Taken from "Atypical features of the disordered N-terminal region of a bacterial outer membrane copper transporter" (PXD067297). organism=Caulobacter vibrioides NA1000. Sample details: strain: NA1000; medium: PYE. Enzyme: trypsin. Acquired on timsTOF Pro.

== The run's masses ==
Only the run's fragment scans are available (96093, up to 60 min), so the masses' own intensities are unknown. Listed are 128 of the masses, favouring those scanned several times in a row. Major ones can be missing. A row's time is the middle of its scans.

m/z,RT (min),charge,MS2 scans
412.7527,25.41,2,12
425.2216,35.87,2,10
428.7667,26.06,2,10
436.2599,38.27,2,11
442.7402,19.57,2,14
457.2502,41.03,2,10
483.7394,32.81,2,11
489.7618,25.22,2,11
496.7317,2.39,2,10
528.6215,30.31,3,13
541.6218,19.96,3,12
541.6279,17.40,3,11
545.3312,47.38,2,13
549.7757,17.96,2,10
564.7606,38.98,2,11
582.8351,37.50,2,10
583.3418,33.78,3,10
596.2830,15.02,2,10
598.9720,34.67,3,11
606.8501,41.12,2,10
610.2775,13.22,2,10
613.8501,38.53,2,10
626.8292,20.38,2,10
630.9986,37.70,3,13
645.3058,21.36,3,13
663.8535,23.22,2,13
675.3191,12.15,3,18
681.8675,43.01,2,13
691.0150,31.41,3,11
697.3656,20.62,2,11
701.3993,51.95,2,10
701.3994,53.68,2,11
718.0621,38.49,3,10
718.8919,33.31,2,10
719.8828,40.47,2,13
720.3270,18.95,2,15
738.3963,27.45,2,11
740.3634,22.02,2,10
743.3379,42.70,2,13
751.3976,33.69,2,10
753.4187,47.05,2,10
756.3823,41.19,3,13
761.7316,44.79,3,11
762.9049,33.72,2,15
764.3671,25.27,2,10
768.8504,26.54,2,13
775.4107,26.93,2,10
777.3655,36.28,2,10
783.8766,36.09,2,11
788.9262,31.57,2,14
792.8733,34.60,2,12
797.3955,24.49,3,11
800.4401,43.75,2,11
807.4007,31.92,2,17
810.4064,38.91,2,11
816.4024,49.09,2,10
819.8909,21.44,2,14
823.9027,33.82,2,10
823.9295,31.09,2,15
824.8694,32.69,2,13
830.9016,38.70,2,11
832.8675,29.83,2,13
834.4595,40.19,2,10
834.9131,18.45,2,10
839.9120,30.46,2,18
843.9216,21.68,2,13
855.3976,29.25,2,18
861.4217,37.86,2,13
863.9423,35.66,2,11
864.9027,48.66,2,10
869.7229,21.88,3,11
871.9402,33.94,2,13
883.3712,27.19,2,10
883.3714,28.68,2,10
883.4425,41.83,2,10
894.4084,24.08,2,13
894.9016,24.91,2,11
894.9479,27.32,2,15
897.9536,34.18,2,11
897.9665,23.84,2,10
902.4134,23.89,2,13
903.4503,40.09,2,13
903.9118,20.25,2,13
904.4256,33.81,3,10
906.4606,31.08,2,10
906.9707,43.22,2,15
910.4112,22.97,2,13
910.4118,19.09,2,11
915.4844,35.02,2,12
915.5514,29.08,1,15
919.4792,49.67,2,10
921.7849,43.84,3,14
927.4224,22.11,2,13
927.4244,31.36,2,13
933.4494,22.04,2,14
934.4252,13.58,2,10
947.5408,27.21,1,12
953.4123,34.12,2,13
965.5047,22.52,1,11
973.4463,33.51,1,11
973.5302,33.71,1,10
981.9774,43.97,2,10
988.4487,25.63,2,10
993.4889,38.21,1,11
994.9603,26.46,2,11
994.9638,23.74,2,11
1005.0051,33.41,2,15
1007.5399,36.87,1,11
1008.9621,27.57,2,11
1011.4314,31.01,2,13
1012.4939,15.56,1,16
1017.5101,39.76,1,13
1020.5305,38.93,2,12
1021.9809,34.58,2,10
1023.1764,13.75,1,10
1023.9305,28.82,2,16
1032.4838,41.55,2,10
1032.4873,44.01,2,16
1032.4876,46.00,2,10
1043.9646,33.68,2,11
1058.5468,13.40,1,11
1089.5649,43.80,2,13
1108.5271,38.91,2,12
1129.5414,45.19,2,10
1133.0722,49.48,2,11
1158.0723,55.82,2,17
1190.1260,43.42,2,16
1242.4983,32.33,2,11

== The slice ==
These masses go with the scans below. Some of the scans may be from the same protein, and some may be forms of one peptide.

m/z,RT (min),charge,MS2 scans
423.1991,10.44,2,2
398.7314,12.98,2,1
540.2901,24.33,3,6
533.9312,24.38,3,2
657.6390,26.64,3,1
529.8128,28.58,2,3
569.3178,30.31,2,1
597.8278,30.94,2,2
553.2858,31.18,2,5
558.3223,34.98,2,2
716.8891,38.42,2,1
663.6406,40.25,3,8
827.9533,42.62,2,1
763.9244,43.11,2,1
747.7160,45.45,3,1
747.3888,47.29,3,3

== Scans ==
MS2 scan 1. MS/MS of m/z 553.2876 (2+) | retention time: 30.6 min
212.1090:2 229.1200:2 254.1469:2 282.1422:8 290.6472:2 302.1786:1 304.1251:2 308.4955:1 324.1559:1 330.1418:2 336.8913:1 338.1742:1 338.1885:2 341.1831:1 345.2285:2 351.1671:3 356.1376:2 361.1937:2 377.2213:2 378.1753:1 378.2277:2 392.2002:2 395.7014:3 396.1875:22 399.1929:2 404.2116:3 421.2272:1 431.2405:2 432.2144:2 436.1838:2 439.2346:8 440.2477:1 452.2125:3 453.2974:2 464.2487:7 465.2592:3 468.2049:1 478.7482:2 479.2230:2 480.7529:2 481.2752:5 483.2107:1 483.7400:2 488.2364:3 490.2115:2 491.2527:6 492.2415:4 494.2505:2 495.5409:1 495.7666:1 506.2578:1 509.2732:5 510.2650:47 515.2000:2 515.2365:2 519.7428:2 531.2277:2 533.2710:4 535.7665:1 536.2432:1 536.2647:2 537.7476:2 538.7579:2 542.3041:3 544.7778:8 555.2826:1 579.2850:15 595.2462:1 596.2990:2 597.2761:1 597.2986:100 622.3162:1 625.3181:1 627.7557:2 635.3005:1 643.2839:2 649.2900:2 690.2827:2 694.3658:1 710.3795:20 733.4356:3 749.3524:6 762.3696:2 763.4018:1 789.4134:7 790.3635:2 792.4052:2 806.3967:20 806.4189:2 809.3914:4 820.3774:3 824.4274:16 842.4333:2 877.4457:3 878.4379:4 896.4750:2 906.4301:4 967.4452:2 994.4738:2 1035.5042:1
Interpretation: N[Ammonia-loss]LANLSATYR
ID confidence: 70%
From: a variant or close relative of Vitamin B12 receptor (CCNA_01826, A0A0H3C7I0), if the peptide is right
Annotated peaks:
338.19 → y(2) +YR
439.23 → y(3) +T
510.27 → y(4) +A
597.30 → y(5) +S
710.38 → y(6) +L
824.43 → y(7) +N
282.14 → b(3) +N[Ammonia-loss]LA
396.19 → b(4) +N
509.27 → b(5) +L
596.30 → b(6) +S
421.23 → y(3)-H2O
806.42 → y(7)-H2O
877.45 → y(8)-H2O
878.44 → y(8)-NH3
495.77 → y(9)-H2O++
378.18 → b(4)-H2O
491.25 → b(5)-H2O
492.24 → b(5)-NH3
579.29 → b(6)-NH3
254.15 → a(3)
481.28 → a(5)
544.78 → p-NH3++

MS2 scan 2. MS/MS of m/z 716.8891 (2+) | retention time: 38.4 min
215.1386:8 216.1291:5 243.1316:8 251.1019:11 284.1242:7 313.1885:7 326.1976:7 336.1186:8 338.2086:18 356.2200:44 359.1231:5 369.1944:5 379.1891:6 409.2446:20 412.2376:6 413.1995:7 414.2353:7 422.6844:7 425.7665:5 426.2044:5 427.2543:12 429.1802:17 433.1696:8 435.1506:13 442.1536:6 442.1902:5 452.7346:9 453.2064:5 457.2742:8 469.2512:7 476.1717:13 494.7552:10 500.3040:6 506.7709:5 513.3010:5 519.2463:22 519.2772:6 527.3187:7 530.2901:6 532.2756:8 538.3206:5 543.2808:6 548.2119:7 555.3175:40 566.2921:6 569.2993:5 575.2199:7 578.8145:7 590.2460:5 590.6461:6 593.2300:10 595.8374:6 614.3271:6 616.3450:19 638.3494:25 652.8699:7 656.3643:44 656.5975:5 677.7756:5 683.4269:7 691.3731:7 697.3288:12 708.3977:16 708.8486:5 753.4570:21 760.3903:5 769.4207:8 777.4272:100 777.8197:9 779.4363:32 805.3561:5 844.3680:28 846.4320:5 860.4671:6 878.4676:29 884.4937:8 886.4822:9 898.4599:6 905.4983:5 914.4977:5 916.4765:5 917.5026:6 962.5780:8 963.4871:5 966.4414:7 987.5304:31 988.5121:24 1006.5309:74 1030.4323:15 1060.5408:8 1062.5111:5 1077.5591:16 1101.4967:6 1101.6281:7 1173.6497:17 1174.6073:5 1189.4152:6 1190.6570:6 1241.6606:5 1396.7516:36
Interpretation: ELLAQTPSVTFAR
ID confidence: 75%
From: Vitamin B12 receptor (CCNA_01826, A0A0H3C7I0), if the peptide is right
Annotated peaks:
777.43 → y(7)
878.47 → y(8) +T
1006.53 → y(9) +Q
1077.56 → y(10) +A
1190.66 → y(11) +L
595.84 → y(11)++
243.13 → b(2) +EL
356.22 → b(3) +L
427.25 → b(4) +A
555.32 → b(5) +Q
656.36 → b(6) +T
760.39 → y(7)-NH3
860.47 → y(8)-H2O
988.51 → y(9)-H2O
494.76 → y(9)-H2O++
1060.54 → y(10)-NH3
530.29 → y(10)-H2O++
1173.65 → y(11)-NH3
338.21 → b(3)-H2O
409.24 → b(4)-H2O
638.35 → b(6)-H2O
1241.66 → b(12)-NH3
215.14 → a(2)
527.32 → a(5)
313.19 → internal-LAQ
414.24 → internal-LAQT
532.28 → internal-PSVTF

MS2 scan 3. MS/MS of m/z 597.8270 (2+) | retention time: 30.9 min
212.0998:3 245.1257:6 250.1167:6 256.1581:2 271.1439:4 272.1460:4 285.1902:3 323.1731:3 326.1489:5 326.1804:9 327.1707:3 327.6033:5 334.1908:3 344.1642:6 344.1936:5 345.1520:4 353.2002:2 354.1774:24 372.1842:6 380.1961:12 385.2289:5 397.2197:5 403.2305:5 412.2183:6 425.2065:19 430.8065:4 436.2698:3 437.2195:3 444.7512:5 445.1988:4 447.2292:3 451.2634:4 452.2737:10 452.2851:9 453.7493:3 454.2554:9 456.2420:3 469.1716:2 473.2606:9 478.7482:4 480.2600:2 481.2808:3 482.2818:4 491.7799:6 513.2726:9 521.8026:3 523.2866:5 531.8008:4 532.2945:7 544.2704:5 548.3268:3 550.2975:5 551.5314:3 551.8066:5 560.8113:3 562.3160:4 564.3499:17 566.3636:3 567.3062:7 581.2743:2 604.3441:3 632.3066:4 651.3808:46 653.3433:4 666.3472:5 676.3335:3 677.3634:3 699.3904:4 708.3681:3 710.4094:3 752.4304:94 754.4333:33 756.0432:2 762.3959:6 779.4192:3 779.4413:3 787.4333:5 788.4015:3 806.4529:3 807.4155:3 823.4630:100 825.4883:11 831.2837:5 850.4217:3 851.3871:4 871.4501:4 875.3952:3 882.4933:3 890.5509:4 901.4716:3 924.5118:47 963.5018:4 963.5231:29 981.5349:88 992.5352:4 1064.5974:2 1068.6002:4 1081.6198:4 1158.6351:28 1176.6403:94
Interpretation: GGVGTATSLYIR
ID confidence: 99%
From: Vitamin B12 receptor (CCNA_01826, A0A0H3C7I0)
Annotated peaks:
451.26 → y(3) +YIR
564.35 → y(4) +L
651.38 → y(5) +S
752.43 → y(6) +T
823.46 → y(7) +A
924.51 → y(8) +T
981.53 → y(9) +G
271.14 → b(4)
372.18 → b(5) +T
544.27 → b(7) +AT
403.23 → y(7)-H2O++
453.75 → y(8)-H2O++
963.52 → y(9)-H2O
531.80 → y(10)-H2O++
532.29 → y(10)-NH3++
354.18 → b(5)-H2O
425.21 → b(6)-H2O
344.19 → a(5)

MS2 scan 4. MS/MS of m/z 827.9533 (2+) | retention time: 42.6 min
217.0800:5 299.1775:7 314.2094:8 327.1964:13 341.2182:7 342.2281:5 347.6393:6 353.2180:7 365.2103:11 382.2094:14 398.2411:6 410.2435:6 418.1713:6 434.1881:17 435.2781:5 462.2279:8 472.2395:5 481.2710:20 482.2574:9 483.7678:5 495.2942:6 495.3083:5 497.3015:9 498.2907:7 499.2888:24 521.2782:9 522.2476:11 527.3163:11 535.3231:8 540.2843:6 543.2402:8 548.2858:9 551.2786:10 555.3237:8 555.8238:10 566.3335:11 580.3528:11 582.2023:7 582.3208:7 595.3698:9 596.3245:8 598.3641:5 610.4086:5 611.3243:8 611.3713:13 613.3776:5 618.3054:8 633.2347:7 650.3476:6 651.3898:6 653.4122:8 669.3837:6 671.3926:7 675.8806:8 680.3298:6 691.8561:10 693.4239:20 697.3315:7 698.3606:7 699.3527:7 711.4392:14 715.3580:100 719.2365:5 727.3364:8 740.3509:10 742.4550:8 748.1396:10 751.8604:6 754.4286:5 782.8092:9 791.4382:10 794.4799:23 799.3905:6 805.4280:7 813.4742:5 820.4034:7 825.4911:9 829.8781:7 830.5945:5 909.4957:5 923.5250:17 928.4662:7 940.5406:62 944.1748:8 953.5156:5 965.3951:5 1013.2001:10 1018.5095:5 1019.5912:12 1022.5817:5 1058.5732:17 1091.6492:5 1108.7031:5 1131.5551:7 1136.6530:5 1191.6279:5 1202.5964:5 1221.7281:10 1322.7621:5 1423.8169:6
Interpretation: VGAAVTVLTQPAIEASQ
ID confidence: 90%
From: Vitamin B12 receptor (CCNA_01826, A0A0H3C7I0)
Annotated peaks:
434.19 → y(4)
618.31 → y(6) +AI
715.36 → y(7) +P
398.24 → b(5)
499.29 → b(6) +T
598.36 → b(7) +V
711.44 → b(8) +L
940.54 → b(10) +TQ
1221.73 → b(13) +PAI
217.08 → y(2)-NH3
481.27 → b(6)-H2O
580.35 → b(7)-H2O
693.42 → b(8)-H2O
794.48 → b(9)-H2O
923.53 → b(10)-NH3
1019.59 → b(11)-H2O
314.21 → internal-TVL
482.26 → internal-PAIEA

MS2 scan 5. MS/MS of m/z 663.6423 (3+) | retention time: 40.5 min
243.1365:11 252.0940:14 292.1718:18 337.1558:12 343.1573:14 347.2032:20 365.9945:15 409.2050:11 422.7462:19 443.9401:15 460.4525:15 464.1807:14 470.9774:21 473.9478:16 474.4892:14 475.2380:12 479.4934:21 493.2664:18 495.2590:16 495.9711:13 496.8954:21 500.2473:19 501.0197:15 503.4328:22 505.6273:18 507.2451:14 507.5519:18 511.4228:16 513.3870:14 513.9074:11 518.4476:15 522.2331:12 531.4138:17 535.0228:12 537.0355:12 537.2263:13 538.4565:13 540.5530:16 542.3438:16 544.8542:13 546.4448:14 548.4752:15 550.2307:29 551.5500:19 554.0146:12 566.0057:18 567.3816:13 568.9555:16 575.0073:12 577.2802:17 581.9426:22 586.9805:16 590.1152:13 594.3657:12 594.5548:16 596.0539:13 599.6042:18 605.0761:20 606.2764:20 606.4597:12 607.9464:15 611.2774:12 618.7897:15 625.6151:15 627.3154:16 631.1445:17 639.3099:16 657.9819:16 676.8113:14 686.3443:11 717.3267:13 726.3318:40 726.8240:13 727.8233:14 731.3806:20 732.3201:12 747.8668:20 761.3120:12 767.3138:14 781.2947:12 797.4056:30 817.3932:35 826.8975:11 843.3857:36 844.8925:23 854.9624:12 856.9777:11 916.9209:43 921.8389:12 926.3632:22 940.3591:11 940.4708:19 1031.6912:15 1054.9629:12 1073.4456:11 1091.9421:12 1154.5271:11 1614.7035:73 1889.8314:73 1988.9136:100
Interpretation: VGFAYTDTDRENYNPAR
ID confidence: 55%
From: Vitamin B12 receptor (CCNA_01826, A0A0H3C7I0), if the peptide is right
Annotated peaks:
726.33 → y(12)++
1614.70 → y(13) +Y
843.39 → y(14)++ +A
916.92 → y(15)++ +F
1889.83 → y(16) +G
639.31 → b(6)
717.33 → y(6)-NH3
1988.91 → p

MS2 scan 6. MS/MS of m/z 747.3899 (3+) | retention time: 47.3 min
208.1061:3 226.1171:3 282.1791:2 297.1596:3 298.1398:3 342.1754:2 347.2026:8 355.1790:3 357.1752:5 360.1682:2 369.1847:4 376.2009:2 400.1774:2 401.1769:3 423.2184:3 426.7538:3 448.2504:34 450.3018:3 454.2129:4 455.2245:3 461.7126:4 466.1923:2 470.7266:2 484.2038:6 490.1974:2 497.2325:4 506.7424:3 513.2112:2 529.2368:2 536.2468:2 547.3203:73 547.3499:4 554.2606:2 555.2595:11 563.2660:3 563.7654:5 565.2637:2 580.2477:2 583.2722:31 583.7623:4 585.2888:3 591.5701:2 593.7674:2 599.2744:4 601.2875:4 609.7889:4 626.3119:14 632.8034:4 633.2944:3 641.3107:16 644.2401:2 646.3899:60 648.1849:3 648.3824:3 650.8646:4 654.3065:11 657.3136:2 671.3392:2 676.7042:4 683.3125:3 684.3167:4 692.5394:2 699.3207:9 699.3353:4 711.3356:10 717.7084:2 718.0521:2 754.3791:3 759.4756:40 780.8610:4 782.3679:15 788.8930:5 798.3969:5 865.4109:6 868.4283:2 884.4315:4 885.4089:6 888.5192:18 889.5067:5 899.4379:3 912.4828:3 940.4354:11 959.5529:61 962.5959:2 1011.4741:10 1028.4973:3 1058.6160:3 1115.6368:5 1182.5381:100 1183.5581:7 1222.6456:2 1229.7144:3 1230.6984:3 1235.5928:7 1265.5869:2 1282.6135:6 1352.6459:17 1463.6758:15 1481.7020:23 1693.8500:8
Interpretation: APEADVAGATGANGVAELVVTATR
ID confidence: 99%
From: Vitamin B12 receptor (CCNA_01826, A0A0H3C7I0)
Annotated peaks:
347.20 → y(3) +ATR
448.25 → y(4) +T
547.32 → y(5) +V
646.39 → y(6) +V
759.48 → y(7) +L
888.52 → y(8) +E
959.55 → y(9) +A
1058.62 → y(10) +V
1115.64 → y(11) +G
650.86 → y(13)++ +AN
298.14 → b(3) +APE
484.20 → b(5) +AD
583.27 → b(6) +V
654.31 → b(7) +A
711.34 → b(8) +G
782.37 → b(9) +A
940.44 → b(11) +TG
1011.47 → b(12) +A
1182.54 → b(14) +NG
1352.65 → b(16) +VA
1481.70 → b(17) +E
1693.85 → b(19) +LV
466.19 → b(5)-H2O
565.26 → b(6)-H2O
865.41 → b(10)-H2O
1463.68 → b(17)-H2O
626.31 → a(7)
342.18 → internal-ANGV
357.18 → internal-ADVA

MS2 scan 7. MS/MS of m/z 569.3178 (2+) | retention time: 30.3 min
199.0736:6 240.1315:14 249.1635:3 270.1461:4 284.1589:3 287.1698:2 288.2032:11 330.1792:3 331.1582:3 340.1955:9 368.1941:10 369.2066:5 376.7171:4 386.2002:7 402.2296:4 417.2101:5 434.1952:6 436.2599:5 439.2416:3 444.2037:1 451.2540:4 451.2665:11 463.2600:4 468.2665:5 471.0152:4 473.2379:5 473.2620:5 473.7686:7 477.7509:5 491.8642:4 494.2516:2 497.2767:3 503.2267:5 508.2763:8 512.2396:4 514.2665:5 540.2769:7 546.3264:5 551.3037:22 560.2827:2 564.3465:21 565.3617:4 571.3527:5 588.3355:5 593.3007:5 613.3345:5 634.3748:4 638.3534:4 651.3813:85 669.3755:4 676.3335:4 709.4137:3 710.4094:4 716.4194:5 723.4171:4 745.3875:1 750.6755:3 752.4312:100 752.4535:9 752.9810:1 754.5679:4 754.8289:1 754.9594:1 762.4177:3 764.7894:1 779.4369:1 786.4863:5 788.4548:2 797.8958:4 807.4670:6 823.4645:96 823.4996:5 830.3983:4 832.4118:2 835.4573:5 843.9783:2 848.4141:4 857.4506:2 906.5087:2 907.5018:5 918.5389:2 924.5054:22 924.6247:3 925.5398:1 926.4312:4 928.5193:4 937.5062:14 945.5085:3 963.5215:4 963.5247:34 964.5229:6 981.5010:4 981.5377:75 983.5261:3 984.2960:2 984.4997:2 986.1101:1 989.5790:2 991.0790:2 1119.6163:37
Compared with scan 3, the neutral mass is about 57.02 Da lighter. Shared peaks include that scan's y(3), y(4), y(5), y(6), y(7), y(8) and y(9).
Interpretation: GVGTATSLYIR
ID confidence: 99%
From: Vitamin B12 receptor (CCNA_01826, A0A0H3C7I0)
Annotated peaks:
288.20 → y(2) +IR
451.27 → y(3) +Y
564.35 → y(4) +L
651.38 → y(5) +S
752.43 → y(6) +T
376.72 → y(6)++
823.46 → y(7) +A
924.51 → y(8) +T
981.54 → y(9) +G
386.20 → b(5)
963.52 → b(10)
906.51 → y(8)-H2O
907.50 → y(8)-NH3
963.52 → y(9)-H2O
964.52 → y(9)-NH3
368.19 → b(5)-H2O
832.41 → b(9)-H2O
945.51 → b(10)-H2O
331.16 → internal-GTAT

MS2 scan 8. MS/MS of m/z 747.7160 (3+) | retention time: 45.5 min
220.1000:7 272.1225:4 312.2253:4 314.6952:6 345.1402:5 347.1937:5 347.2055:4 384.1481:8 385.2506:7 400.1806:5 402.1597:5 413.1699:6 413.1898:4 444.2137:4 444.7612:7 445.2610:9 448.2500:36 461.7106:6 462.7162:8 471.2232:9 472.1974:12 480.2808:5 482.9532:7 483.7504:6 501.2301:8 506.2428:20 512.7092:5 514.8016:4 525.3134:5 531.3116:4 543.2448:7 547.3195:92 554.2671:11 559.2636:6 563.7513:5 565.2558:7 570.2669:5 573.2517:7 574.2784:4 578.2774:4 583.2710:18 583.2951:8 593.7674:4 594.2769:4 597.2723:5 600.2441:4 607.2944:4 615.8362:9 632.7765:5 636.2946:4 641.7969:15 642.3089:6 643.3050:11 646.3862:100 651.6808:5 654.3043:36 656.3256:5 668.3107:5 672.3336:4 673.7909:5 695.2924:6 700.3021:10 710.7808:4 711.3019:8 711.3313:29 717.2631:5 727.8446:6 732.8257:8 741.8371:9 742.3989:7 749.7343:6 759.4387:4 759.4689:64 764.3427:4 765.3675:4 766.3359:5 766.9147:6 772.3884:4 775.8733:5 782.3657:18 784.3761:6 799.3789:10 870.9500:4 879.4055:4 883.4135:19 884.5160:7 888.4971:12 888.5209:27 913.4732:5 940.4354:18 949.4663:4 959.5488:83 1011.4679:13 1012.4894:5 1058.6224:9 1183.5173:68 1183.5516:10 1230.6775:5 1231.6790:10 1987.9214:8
Against scan 6, the neutral mass is about 0.98 Da heavier. Recurring here: scan 6's y(3), y(4), y(5), y(6), y(7), y(8), y(9) and y(10). Shifted by that mass: that scan's b(14) to 1183.52.
Interpretation: APEADVAGATGAN[Deamidated]GVAELVVTATR
ID confidence: 95%
From: Vitamin B12 receptor (CCNA_01826, A0A0H3C7I0)
Annotated peaks:
347.21 → y(3) +ATR
448.25 → y(4) +T
547.32 → y(5) +V
646.39 → y(6) +V
759.47 → y(7) +L
888.52 → y(8) +E
444.76 → y(8)++
959.55 → y(9) +A
480.28 → y(9)++
1058.62 → y(10) +V
1230.68 → y(12) +N[Deamidated]G
615.84 → y(12)++
583.27 → b(6)
654.30 → b(7) +A
711.33 → b(8) +G
782.37 → b(9) +A
883.41 → b(10) +T
940.44 → b(11) +G
1011.47 → b(12) +A
1183.52 → b(14) +N[Deamidated]G
314.70 → y(6)-H2O++
870.95 → y(19)-NH3++
565.26 → b(6)-H2O
636.29 → b(7)-H2O
272.12 → internal-N[Deamidated]GV
312.23 → internal-LVV
345.14 → internal-TGAN[Deamidated]

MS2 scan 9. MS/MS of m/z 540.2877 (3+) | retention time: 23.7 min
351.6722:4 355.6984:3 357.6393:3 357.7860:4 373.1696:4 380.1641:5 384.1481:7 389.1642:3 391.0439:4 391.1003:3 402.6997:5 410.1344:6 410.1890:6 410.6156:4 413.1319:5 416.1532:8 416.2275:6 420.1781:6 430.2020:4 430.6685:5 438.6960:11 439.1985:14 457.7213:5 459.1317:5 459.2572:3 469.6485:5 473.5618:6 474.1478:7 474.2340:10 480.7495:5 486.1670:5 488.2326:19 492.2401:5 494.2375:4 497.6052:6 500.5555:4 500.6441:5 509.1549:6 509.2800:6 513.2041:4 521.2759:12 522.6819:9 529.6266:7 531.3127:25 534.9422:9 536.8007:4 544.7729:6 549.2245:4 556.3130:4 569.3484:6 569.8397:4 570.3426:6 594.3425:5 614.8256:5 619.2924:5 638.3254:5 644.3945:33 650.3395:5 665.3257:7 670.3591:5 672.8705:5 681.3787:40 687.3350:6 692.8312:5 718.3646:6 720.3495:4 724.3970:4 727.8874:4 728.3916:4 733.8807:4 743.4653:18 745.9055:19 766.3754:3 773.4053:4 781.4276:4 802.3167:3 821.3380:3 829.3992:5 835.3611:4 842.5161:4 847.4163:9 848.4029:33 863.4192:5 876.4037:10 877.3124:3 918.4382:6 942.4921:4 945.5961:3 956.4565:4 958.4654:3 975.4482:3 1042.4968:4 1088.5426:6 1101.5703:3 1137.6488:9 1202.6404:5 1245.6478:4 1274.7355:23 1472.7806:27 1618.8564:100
Interpretation: GAESHH[Carbamidomethyl]TVVLIDGVK
ID confidence: 60%
Alternatives: GAESH[Carbamidomethyl]HTVVLIDGVK, 10%
From: Vitamin B12 receptor (CCNA_01826, A0A0H3C7I0), if the peptide is right
Annotated peaks for the leading candidate:
531.31 → y(5)
644.39 → y(6) +L
743.47 → y(7) +V
842.52 → y(8) +V
1137.65 → y(10) +H[Carbamidomethyl]T
1274.74 → y(11) +H
681.38 → y(12)++ +S
745.91 → y(13)++ +E
781.43 → y(14)++ +A
521.28 → y(14)+++
389.16 → b(7)++
876.40 → b(8) +V
438.70 → b(8)++
975.45 → b(9) +V
488.23 → b(9)++
1088.54 → b(10) +L
544.77 → b(10)++
687.34 → b(13)++ +IDG
672.87 → y(12)-NH3++
1472.78 → y(13)-H2O
380.16 → b(7)-H2O++
727.89 → b(14)-H2O++
1618.86 → p
728.39 → b(14)-H2O++ iso1

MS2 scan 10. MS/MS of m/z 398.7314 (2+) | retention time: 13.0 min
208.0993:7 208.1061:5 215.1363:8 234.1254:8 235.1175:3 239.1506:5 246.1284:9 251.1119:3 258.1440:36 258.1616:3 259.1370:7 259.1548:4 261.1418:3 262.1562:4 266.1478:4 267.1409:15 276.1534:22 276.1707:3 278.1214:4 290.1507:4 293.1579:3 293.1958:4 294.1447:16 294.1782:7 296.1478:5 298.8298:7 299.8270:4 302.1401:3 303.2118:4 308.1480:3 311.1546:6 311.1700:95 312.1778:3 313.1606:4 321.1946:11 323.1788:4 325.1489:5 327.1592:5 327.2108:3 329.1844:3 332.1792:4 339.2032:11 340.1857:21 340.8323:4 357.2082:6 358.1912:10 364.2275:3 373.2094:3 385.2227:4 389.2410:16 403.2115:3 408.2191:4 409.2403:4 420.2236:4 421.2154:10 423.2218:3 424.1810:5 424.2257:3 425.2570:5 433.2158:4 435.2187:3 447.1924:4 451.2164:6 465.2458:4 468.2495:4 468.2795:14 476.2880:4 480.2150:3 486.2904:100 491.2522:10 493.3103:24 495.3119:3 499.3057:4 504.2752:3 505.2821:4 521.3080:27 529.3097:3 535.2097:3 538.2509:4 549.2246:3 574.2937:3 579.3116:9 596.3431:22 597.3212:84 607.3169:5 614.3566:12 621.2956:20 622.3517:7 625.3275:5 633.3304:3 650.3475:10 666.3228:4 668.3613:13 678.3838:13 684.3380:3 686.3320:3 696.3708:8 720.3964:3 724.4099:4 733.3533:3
Interpretation: T[Dehydrated]VQPIEK
ID confidence: 90%
From: Vitamin B12 receptor (CCNA_01826, A0A0H3C7I0)
Annotated peaks:
276.15 → y(2) +EK
389.24 → y(3) +I
486.29 → y(4) +P
614.36 → y(5) +Q
357.21 → y(6)++ +V
311.17 → b(3) +T[Dehydrated]VQ
408.22 → b(4) +P
521.31 → b(5) +I
650.35 → b(6) +E
258.14 → y(2)-H2O
468.28 → y(4)-H2O
596.34 → y(5)-H2O
597.32 → y(5)-NH3
293.16 → b(3)-H2O
294.14 → b(3)-NH3
504.28 → b(5)-NH3
633.33 → b(6)-NH3
493.31 → a(5)
622.35 → a(6)
339.20 → internal-QPI
340.19 → internal-PIE

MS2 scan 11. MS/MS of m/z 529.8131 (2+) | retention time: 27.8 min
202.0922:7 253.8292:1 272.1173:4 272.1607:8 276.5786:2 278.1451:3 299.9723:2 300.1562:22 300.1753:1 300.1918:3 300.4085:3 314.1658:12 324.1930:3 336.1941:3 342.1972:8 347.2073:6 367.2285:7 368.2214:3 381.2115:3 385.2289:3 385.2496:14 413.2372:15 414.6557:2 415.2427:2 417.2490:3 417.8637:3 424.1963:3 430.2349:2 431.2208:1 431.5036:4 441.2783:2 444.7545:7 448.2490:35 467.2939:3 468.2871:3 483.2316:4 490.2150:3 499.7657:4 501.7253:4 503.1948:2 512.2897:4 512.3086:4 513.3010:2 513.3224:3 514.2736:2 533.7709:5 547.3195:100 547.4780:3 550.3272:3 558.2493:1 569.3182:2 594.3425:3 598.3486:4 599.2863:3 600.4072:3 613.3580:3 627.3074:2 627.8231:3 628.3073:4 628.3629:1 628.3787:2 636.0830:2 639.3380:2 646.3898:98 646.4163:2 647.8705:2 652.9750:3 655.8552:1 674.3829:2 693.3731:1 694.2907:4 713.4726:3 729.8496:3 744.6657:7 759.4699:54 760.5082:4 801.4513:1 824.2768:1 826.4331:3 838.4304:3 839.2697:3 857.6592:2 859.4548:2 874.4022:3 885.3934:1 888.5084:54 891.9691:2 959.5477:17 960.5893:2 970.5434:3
Compared with scan 6, this peptide measures about 1181.54 Da lighter. The peaks in common include scan 6's y(3), y(4), y(5), y(6), y(7), y(8) and y(9). Moved by the same mass: that scan's b(19) to 512.31 (b(5) here).
Interpretation: VAELVVTATR
ID confidence: 99%
From: Vitamin B12 receptor (CCNA_01826, A0A0H3C7I0)
Annotated peaks:
347.21 → y(3) +ATR
448.25 → y(4) +T
547.32 → y(5) +V
646.39 → y(6) +V
759.47 → y(7) +L
888.51 → y(8) +E
444.75 → y(8)++
959.55 → y(9) +A
300.16 → b(3) +VAE
413.24 → b(4) +L
512.31 → b(5) +V
430.23 → y(4)-H2O
431.22 → y(4)-NH3
628.38 → y(6)-H2O
272.16 → a(3)
300.19 → internal-VVT

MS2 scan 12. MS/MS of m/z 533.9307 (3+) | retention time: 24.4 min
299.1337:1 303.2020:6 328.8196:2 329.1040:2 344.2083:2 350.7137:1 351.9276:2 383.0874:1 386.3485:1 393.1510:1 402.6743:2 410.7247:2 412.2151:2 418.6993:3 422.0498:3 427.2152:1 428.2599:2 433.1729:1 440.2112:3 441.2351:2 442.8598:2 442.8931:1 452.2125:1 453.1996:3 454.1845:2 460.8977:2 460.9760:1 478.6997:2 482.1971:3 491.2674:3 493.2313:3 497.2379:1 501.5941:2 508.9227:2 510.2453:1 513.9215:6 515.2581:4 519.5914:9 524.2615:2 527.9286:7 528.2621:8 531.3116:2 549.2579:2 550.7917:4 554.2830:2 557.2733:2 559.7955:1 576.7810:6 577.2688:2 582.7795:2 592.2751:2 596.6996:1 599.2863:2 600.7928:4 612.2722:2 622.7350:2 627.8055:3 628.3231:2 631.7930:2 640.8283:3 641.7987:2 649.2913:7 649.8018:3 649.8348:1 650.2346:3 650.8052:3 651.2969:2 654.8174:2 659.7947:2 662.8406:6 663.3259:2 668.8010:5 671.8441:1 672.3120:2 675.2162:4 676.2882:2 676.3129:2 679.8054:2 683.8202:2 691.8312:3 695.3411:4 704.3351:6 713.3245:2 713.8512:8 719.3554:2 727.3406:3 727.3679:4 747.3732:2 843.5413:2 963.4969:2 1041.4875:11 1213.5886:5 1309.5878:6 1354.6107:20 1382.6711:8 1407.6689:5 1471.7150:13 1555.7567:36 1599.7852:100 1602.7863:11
Interpretation: unassigned

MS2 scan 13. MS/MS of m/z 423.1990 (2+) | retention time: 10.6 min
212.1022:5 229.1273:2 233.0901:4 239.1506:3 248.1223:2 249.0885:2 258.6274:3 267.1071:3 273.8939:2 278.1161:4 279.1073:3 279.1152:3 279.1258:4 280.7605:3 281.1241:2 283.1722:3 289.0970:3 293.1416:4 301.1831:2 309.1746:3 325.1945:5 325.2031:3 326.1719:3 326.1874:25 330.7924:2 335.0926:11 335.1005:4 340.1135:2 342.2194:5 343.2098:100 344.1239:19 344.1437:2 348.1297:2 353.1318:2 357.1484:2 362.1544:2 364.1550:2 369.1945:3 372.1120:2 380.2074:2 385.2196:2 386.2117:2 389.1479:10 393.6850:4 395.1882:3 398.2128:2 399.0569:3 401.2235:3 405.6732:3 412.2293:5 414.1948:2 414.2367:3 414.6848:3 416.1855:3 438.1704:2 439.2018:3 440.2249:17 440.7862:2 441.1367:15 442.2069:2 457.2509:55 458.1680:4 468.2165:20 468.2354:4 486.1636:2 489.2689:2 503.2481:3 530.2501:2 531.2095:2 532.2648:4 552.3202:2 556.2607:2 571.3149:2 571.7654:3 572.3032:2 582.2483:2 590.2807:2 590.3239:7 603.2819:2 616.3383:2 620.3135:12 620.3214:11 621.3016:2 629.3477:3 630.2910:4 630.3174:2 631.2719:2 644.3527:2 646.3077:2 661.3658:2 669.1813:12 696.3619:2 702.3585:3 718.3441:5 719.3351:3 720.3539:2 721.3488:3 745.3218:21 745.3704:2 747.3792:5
Interpretation: [Gln->pyro-Glu]-QNYNPAR
ID confidence: 85%
From: a variant or close relative of Vitamin B12 receptor (CCNA_01826, A0A0H3C7I0)
Annotated peaks:
343.21 → y(3) +PAR
457.25 → y(4) +N
229.13 → y(4)++
620.31 → y(5) +Y
389.15 → b(3) +[Gln->pyro-Glu]-QNY
326.19 → y(3)-NH3
440.22 → y(4)-NH3
603.28 → y(5)-NH3
372.11 → b(3)-NH3
486.16 → b(4)-NH3
414.19 → p-H2O++
414.68 → p-NH3++
212.10 → internal-NP

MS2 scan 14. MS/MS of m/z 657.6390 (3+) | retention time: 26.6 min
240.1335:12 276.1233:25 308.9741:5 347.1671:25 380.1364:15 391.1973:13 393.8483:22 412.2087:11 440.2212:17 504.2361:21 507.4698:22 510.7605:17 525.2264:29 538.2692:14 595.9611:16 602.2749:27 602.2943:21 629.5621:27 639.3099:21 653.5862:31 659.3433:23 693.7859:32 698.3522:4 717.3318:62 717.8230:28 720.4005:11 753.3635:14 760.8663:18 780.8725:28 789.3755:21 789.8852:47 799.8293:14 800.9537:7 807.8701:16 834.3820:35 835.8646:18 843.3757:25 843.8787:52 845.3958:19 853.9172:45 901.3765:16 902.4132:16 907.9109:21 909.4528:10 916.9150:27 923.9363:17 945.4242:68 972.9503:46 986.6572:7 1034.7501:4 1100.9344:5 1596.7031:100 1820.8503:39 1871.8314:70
Interpretation: VGFAYTDTDRQNYN[Ammonia-loss]PAR
ID confidence: 50%
Alternatives: VGFAYTDTDRQN[Ammonia-loss]YNPAR, 15%; VGFAYTDTDRQ[Ammonia-loss]NYNPAR, 5%
From: a variant or close relative of Vitamin B12 receptor (CCNA_01826, A0A0H3C7I0), if the peptide is right
Annotated peaks for the leading candidate:
440.22 → y(4)
717.33 → y(6) +NY
845.40 → y(7) +Q
1596.70 → y(13)
834.38 → y(14)++ +A
907.91 → y(15)++ +F
1871.83 → y(16) +G
538.27 → b(5)
639.31 → b(6) +T

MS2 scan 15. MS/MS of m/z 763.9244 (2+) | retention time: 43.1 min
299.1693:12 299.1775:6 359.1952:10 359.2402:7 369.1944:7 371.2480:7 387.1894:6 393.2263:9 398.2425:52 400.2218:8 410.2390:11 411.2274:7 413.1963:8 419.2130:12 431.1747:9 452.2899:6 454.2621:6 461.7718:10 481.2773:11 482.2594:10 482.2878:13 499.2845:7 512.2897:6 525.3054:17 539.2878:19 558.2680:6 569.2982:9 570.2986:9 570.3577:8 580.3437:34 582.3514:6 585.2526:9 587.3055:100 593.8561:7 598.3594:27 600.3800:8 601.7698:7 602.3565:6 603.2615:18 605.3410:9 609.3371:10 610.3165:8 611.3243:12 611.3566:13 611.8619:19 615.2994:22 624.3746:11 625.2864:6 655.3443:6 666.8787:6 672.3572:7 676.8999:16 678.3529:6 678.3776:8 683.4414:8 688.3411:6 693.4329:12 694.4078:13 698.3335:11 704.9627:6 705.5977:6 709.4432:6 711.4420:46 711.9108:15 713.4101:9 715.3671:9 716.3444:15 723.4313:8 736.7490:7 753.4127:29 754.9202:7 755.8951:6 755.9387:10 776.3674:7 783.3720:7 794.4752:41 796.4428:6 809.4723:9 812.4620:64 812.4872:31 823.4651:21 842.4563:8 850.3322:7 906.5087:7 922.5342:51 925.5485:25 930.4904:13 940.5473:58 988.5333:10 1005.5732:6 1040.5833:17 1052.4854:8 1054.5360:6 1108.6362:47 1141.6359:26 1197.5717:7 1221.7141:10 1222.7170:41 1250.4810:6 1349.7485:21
Compared with scan 4, the neutral mass is about 128.06 Da lighter. The peaks in common include that scan's b(5), b(6), b(7), b(8), b(10) and b(13). Shifted by that mass: scan 4's y(7) to 587.31 (y(6) here).
Interpretation: VGAAVTVLTQPAIEAS
ID confidence: 99%
From: Vitamin B12 receptor (CCNA_01826, A0A0H3C7I0)
Annotated peaks:
419.21 → y(4)
587.31 → y(6) +PA
715.37 → y(7) +Q
299.17 → b(4)
398.24 → b(5) +V
499.28 → b(6) +T
598.36 → b(7) +V
711.44 → b(8) +L
812.49 → b(9) +T
940.55 → b(10) +Q
1108.64 → b(12) +PA
1221.71 → b(13) +I
569.30 → y(6)-H2O
698.33 → y(7)-NH3
481.28 → b(6)-H2O
580.34 → b(7)-H2O
693.43 → b(8)-H2O
794.48 → b(9)-H2O
922.53 → b(10)-H2O
570.36 → a(7)
683.44 → a(8)
754.92 → p-H2O++
410.24 → internal-QPAI
411.23 → internal-PAIE
482.26 → internal-PAIEA

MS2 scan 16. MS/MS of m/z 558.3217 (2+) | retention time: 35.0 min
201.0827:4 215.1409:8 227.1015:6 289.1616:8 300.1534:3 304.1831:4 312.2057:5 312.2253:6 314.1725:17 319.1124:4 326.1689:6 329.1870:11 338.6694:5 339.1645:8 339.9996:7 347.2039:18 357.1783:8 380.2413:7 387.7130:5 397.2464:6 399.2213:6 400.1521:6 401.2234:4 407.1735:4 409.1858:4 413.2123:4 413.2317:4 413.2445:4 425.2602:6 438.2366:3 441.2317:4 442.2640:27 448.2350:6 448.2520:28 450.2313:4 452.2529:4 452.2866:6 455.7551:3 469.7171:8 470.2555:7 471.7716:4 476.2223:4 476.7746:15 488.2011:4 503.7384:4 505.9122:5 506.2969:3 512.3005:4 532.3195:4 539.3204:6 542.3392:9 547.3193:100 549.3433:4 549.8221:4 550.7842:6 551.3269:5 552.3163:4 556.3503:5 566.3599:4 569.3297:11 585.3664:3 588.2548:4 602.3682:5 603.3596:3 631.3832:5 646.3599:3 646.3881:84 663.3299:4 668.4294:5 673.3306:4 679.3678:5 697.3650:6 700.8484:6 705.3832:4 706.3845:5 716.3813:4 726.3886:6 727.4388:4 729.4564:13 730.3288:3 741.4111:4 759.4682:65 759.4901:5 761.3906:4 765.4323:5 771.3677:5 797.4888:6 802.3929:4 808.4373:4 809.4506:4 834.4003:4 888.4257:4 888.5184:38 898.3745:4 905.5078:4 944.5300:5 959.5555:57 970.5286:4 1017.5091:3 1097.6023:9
Relative to scan 11, the neutral mass is about 57.02 Da heavier. Shared peaks include scan 11's y(3), y(4), y(5), y(6), y(7), y(8) and y(9). Shifted by that mass: scan 11's b(3) to 357.18 (b(4) here), b(4) to 470.26 (b(5) here), b(5) to 569.33 (b(6) here).
Interpretation: GVAELVVTATR
ID confidence: 99%
From: Vitamin B12 receptor (CCNA_01826, A0A0H3C7I0)
Annotated peaks:
347.20 → y(3) +ATR
448.25 → y(4) +T
547.32 → y(5) +V
646.39 → y(6) +V
759.47 → y(7) +L
380.24 → y(7)++
888.52 → y(8) +E
959.56 → y(9) +A
357.18 → b(4)
470.26 → b(5) +L
569.33 → b(6) +V
329.19 → y(3)-H2O
471.77 → y(9)-NH3++
339.16 → b(4)-H2O
452.25 → b(5)-H2O
551.33 → b(6)-H2O
442.26 → a(5)
549.82 → p-NH3++
300.15 → internal-VAE
314.17 → internal-AEL

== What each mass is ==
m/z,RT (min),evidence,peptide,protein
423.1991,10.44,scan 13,[Gln->pyro-Glu]-QNYNPAR,a variant or close relative of Vitamin B12 receptor (A0A0H3C7I0)
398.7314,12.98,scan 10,T[Dehydrated]VQPIEK,Vitamin B12 receptor (A0A0H3C7I0)
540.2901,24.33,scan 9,GAESHH[Carbamidomethyl]TVVLIDGVK (uncertain),"Vitamin B12 receptor (A0A0H3C7I0), if the peptide is right"
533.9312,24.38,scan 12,unknown,-
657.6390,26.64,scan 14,VGFAYTDTDRQNYN[Ammonia-loss]PAR (only a guess),"a variant or close relative of Vitamin B12 receptor (A0A0H3C7I0), if the peptide is right"
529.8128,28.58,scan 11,VAELVVTATR,Vitamin B12 receptor (A0A0H3C7I0)
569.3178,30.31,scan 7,GVGTATSLYIR,Vitamin B12 receptor (A0A0H3C7I0)
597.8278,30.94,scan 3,GGVGTATSLYIR,Vitamin B12 receptor (A0A0H3C7I0)
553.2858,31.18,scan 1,N[Ammonia-loss]LANLSATYR (uncertain),"a variant or close relative of Vitamin B12 receptor (A0A0H3C7I0), if the peptide is right"
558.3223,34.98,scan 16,GVAELVVTATR,Vitamin B12 receptor (A0A0H3C7I0)
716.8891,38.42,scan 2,ELLAQTPSVTFAR (uncertain),"Vitamin B12 receptor (A0A0H3C7I0), if the peptide is right"
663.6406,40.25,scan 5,VGFAYTDTDRENYNPAR (uncertain),"Vitamin B12 receptor (A0A0H3C7I0), if the peptide is right"
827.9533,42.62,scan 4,VGAAVTVLTQPAIEASQ,Vitamin B12 receptor (A0A0H3C7I0)
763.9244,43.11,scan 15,VGAAVTVLTQPAIEAS,Vitamin B12 receptor (A0A0H3C7I0)
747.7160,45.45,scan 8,APEADVAGATGAN[Deamidated]GVAELVVTATR,Vitamin B12 receptor (A0A0H3C7I0)
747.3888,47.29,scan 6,APEADVAGATGANGVAELVVTATR,Vitamin B12 receptor (A0A0H3C7I0)

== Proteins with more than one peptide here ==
- Scans 3, 4, 6, 7, 8, 10, 11, 13, 15 and 16: 9 peptides of Vitamin B12 receptor (CCNA_01826, A0A0H3C7I0) or of its close relatives. Scans 1, 2, 5, 9 and 14 may belong here too.